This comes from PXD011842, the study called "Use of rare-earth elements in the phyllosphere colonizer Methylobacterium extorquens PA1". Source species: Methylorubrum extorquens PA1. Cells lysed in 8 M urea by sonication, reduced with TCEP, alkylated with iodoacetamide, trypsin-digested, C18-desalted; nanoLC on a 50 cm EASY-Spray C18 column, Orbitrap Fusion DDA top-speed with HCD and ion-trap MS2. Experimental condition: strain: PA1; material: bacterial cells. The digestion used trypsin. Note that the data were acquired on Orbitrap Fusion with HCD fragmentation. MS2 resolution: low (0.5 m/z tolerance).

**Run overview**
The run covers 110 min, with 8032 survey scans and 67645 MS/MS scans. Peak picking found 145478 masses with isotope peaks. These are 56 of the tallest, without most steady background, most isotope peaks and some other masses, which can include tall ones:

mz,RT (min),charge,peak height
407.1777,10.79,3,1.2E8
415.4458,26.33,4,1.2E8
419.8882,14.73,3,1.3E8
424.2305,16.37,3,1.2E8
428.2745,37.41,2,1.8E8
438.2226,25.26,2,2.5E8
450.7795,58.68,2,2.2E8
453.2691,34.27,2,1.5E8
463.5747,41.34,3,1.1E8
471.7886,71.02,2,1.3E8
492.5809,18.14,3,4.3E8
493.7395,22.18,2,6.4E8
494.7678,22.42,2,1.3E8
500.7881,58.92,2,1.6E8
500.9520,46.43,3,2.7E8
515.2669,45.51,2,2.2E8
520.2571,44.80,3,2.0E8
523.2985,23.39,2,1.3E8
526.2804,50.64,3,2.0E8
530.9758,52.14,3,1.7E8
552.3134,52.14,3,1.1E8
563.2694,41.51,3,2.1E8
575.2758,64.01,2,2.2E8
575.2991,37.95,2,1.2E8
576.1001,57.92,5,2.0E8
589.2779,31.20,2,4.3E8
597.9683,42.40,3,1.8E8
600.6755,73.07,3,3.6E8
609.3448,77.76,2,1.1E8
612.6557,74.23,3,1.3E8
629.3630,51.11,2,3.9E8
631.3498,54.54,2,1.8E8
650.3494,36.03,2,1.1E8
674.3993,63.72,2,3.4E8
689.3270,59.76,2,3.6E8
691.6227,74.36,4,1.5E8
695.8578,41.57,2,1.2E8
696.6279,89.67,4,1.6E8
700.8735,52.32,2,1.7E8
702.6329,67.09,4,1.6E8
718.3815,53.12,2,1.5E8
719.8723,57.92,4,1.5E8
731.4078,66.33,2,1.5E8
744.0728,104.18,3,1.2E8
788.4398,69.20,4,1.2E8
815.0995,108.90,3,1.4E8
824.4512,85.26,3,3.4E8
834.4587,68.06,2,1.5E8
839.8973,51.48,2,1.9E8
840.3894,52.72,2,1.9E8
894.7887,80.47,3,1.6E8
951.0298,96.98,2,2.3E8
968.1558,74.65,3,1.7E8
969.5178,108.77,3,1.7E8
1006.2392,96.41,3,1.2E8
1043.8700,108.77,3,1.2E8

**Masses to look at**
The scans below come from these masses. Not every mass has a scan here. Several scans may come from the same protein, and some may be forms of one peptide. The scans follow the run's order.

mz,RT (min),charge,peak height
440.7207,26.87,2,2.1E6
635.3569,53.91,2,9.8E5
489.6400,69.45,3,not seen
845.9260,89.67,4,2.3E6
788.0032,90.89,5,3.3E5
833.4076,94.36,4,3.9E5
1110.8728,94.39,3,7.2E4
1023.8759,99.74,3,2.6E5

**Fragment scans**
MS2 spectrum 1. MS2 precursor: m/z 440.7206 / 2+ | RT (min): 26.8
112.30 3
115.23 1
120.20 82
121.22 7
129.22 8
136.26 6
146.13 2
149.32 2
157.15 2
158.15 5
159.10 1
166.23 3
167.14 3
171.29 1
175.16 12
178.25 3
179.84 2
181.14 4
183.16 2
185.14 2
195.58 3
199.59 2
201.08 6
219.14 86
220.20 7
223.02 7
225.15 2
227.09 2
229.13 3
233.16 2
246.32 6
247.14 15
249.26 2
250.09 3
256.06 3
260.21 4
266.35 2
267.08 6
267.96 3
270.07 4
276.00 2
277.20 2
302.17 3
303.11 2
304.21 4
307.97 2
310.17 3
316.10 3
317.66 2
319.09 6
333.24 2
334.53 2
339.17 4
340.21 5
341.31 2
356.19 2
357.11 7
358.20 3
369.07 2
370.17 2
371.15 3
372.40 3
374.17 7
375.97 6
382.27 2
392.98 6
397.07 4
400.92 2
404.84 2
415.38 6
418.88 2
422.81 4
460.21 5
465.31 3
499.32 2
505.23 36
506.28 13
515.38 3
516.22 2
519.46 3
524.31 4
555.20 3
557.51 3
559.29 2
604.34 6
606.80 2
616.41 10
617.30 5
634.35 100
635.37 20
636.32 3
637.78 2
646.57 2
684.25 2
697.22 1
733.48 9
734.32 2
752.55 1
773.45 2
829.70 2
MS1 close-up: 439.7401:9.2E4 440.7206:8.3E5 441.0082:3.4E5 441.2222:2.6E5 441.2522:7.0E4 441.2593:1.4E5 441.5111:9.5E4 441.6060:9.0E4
Ranking:
#1 FVEMQAR - firm
Interpreted peaks: {"y1-NH3+": 158.15, "y1+": 175.16, "a2+": 219.14, "y2+": 246.32, "b2+": 247.14, "y3+": 374.17, "y4+": 505.23, "y4+ M+1": 506.28, "y5-H2O+": 616.41, "y5+": 634.35, "y6+": 733.48, "y6+ M+1": 734.32}

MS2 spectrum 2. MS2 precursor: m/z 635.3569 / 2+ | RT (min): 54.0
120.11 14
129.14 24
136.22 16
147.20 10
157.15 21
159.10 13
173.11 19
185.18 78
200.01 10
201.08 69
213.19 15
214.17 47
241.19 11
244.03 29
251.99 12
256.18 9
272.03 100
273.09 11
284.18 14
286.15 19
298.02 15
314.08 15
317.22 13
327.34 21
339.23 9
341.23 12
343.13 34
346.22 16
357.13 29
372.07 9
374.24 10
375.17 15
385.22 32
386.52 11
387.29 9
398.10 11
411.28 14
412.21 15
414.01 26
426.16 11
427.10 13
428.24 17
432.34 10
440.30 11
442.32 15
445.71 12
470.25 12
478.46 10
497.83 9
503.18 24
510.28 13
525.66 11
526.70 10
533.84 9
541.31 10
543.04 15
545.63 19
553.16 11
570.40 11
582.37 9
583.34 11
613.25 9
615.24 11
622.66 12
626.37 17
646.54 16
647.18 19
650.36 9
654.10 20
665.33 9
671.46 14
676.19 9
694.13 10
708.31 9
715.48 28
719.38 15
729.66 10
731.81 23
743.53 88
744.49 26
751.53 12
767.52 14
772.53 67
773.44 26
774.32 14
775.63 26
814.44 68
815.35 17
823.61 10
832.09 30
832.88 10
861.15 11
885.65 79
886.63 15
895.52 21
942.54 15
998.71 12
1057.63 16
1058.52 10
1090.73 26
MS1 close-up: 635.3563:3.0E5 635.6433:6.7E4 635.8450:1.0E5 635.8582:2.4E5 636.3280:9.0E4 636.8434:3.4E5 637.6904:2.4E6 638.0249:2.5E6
Ranking:
#1 AEAIAAPTLDAVK - firm
Interpreted peaks: {"y1-H2O+": 129.14, "y1+": 147.20, "a2+": 173.11, "b2+": 201.08, "a3+": 244.03, "b3+": 272.03, "y3+": 317.22, "a4+": 357.13, "b4+": 385.22, "a5+": 428.24, "y4+": 432.34, "parent-H2O++": 626.37, "y6+": 646.54, "y7+": 743.53, "y7+ M+1": 744.49, "y8+": 814.44, "y8+ M+1": 815.35, "y9+": 885.65, "y9+ M+1": 886.63, "y10+": 998.71}

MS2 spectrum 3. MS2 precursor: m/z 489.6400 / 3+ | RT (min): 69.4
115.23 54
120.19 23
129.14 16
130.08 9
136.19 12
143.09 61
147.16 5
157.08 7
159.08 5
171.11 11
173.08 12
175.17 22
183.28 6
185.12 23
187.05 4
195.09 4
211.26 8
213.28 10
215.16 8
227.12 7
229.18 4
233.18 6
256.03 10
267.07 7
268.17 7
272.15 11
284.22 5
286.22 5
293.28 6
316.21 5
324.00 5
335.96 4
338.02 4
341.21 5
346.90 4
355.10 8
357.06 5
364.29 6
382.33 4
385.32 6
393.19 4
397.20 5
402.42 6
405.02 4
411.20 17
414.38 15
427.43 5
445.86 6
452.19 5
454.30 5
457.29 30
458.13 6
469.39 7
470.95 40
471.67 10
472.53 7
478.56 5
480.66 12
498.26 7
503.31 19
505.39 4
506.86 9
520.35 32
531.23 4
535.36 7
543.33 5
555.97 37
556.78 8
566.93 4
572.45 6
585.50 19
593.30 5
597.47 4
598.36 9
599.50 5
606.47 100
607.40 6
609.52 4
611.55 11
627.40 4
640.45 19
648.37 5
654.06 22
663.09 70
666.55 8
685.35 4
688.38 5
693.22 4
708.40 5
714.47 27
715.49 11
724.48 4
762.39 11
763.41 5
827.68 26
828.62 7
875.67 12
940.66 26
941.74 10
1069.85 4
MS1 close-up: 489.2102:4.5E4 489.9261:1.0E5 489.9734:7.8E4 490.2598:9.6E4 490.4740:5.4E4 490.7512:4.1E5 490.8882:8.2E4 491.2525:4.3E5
Ranking:
#1 [Carbamyl]-VLTAVLLEKPGKR - good
Interpreted peaks: {"a1+": 115.23, "b1+": 143.09, "y1+": 175.17, "y2-NH3+": 286.22, "y7++": 414.38, "y4+": 457.29, "y4+ M+1": 458.13, "y8++": 470.95, "y9++": 520.35, "y10++": 555.97, "y5+": 585.50, "y11++": 606.47, "b6+": 640.45, "y12-H2O++": 654.06, "y12++": 663.09, "y6+": 714.47, "y6+ M+1": 715.49, "y7+": 827.68, "y7+ M+1": 828.62, "y8+": 940.66, "y8+ M+1": 941.74}

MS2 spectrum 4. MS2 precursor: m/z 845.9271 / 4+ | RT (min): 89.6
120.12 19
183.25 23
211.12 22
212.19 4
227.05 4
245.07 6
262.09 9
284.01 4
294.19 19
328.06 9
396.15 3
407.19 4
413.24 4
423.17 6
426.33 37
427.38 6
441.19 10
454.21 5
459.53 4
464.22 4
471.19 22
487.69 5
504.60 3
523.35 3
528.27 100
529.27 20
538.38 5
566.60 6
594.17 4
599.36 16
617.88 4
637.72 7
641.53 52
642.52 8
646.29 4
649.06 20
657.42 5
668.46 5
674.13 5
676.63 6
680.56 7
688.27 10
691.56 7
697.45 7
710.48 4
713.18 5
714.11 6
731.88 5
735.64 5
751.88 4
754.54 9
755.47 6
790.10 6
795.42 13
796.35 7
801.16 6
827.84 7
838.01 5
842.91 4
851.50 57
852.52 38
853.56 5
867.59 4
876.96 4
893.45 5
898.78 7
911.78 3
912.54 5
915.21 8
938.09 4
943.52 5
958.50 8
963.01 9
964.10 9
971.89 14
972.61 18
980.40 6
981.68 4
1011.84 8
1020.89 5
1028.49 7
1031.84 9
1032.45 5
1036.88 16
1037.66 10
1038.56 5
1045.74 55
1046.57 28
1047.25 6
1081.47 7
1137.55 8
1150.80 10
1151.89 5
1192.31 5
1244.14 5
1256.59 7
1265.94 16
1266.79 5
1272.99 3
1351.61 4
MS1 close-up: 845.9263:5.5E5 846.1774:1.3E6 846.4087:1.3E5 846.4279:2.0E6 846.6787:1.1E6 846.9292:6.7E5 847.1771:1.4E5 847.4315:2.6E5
Ranking:
#1 FNNDFAGSILAHGHGEQFFPITEPLIGGPAAR - firm
Interpreted peaks: {"immonium F": 120.12, "b2+": 262.09, "y9++": 426.33, "y5+": 471.19, "y6+": 528.27, "y6+ M+1": 529.27, "b17+++": 599.36, "y7+": 641.53, "y7+ M+1": 642.52, "y8+": 754.54, "y8+ M+1": 755.47, "y9+": 851.50, "y9+ M+1": 852.52, "b18-H2O++": 963.01, "b18++": 971.89, "b19-H2O++ or b19-NH3++": 1036.88, "b19++": 1045.74, "b21++": 1150.80, "b23++": 1265.94}

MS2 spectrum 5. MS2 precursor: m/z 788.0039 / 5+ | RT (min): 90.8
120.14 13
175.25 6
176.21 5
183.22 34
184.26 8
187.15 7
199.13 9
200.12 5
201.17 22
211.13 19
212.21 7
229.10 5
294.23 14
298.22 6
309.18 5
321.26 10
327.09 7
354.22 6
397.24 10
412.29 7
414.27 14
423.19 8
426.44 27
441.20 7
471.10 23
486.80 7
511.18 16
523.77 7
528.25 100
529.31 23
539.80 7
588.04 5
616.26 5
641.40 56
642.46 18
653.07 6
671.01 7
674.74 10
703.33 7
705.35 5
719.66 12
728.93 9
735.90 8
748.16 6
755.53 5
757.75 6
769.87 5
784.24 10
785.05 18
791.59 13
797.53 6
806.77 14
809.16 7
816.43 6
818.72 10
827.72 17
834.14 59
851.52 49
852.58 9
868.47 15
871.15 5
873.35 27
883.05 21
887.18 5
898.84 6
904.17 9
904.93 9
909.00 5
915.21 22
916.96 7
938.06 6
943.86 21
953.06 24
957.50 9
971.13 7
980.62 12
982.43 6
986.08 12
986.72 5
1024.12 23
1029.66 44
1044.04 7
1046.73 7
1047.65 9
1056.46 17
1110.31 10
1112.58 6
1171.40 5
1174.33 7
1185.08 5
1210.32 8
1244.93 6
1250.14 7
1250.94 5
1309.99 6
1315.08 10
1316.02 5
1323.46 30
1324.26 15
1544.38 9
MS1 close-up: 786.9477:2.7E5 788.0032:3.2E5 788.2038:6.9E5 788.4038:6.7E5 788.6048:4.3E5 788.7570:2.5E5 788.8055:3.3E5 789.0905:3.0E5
Compared with scan 4, the neutral mass is about 555.30 Da heavier. Shared peaks include scan 4's y5+, y6+, y7+, y9+ and y9++. Moved by the same mass, divided by the ion's charge: that scan's b19++ to 1323.46 (b24++ here).
Ranking:
#1 DIAQKFNNDFAGSILAHGHGEQFFPITEPLIGGPAAR - good
Interpreted peaks: {"immonium F": 120.14, "y1+": 175.25, "a2+": 201.17, "b2-H2O+": 211.13, "y7++": 321.26, "y4-NH3+": 397.24, "y4+": 414.27, "y9++": 426.44, "y5+": 471.10, "y6-NH3+": 511.18, "b9++": 523.77, "y6+": 528.25, "y6+ M+1": 529.31, "y7+": 641.40, "y7+ M+1": 642.46, "b6+": 703.33, "y9+": 851.52, "y9+ M+1": 852.58, "y27+++ or b25+++": 915.21, "y10+": 980.62, "y20++ or b20++": 1047.65, "b24++": 1323.46}

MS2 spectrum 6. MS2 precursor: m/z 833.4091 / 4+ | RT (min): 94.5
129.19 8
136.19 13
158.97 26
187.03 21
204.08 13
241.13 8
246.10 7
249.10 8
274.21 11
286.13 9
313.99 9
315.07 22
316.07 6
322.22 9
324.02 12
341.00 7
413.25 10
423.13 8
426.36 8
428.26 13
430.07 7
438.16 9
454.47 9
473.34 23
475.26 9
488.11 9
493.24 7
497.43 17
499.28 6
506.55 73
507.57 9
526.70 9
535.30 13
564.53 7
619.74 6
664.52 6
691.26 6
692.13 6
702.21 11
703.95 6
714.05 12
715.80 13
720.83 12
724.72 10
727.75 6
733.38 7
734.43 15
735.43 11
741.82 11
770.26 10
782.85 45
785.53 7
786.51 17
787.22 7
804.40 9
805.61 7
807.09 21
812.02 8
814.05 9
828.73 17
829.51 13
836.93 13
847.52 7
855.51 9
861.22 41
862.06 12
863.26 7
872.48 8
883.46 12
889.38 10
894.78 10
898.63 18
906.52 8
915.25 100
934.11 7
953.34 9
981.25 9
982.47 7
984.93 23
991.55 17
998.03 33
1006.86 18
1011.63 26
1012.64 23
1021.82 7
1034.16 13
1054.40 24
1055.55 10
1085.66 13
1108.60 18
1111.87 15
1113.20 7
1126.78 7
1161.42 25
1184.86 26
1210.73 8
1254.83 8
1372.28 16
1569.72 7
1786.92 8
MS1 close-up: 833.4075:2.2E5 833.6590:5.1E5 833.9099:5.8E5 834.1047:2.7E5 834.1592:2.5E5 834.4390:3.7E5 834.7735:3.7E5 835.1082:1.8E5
Ranking:
#1 DAQC[Carbamidomethyl]LYC[Carbamidomethyl]VVDLHAITMWQDPEALKGQIR - firm
Interpreted peaks: {"immonium Y": 136.19, "b2+": 187.03, "b3+": 315.07, "y4+": 473.34, "b4+": 475.26, "y9++": 506.55, "y16+++": 619.74, "b6-H2O+": 733.38, "y7+": 785.53, "y13++": 786.51, "y14++": 836.93, "y22+++": 861.22, "y23+++": 915.25, "y9+": 1011.63, "y18++": 1054.40, "y10-H2O+": 1108.60, "y19++": 1111.87, "y10+": 1126.78, "y20++": 1161.42, "y21++": 1210.73, "y11+": 1254.83, "y23++": 1372.28, "b27-H2O++": 1569.72}

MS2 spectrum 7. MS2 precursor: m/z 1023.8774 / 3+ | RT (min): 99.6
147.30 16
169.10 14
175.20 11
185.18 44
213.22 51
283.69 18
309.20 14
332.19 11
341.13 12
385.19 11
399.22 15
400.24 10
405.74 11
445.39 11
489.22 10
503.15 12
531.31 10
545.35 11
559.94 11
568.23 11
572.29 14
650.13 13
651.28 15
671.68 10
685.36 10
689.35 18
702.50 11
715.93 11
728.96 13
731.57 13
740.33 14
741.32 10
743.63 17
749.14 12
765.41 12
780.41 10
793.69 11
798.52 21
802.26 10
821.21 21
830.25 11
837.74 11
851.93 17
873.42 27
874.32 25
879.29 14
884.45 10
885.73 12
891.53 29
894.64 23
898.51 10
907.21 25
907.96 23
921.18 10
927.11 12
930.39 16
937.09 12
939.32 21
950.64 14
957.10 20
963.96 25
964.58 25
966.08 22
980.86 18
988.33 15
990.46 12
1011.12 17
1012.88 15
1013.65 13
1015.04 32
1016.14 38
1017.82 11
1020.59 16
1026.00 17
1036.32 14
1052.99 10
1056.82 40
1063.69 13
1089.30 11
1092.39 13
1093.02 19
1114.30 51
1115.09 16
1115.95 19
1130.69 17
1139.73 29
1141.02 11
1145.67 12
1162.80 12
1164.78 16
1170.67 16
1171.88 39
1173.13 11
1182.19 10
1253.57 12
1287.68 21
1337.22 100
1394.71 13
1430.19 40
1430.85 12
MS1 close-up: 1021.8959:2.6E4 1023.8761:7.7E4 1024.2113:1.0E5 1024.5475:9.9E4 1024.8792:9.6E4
Ranking:
#1 LVADPAYIDSVLGDGASRAEAIAAPTLDAVK - good
Interpreted peaks: {"y1+": 147.30, "a2+": 185.18, "b2+": 213.22, "b4+": 399.22, "y5+": 545.35, "y17++": 821.21, "y19++": 907.21, "y22++": 1056.82, "b22++": 1093.02, "y23++": 1114.30, "y24++": 1170.67, "y26++": 1287.68}

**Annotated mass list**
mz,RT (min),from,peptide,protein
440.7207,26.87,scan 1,FVEMQAR,trpS
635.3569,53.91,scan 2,AEAIAAPTLDAVK,trpS
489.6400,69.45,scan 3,[Carbamyl]-VLTAVLLEKPGKR,hpt
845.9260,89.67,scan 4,FNNDFAGSILAHGHGEQFFPITEPLIGGPAAR,trpS
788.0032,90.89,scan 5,DIAQKFNNDFAGSILAHGHGEQFFPITEPLIGGPAAR,trpS
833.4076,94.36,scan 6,DAQC[Carbamidomethyl]LYC[Carbamidomethyl]VVDLHAITMWQDPEALKGQIR,trpS
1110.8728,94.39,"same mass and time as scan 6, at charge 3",DAQC[Carbamidomethyl]LYC[Carbamidomethyl]VVDLHAITMWQDPEALKGQIR,trpS
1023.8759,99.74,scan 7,LVADPAYIDSVLGDGASRAEAIAAPTLDAVK,trpS

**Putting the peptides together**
- Scans 1, 2, 4, 5, 6 and 7: 6 peptides of Tryptophan--tRNA ligase (trpS, B7KZ02, Methylorubrum extorquens). These scans cover residues 30-64, 162-198 and 308-338 of its 353 residues.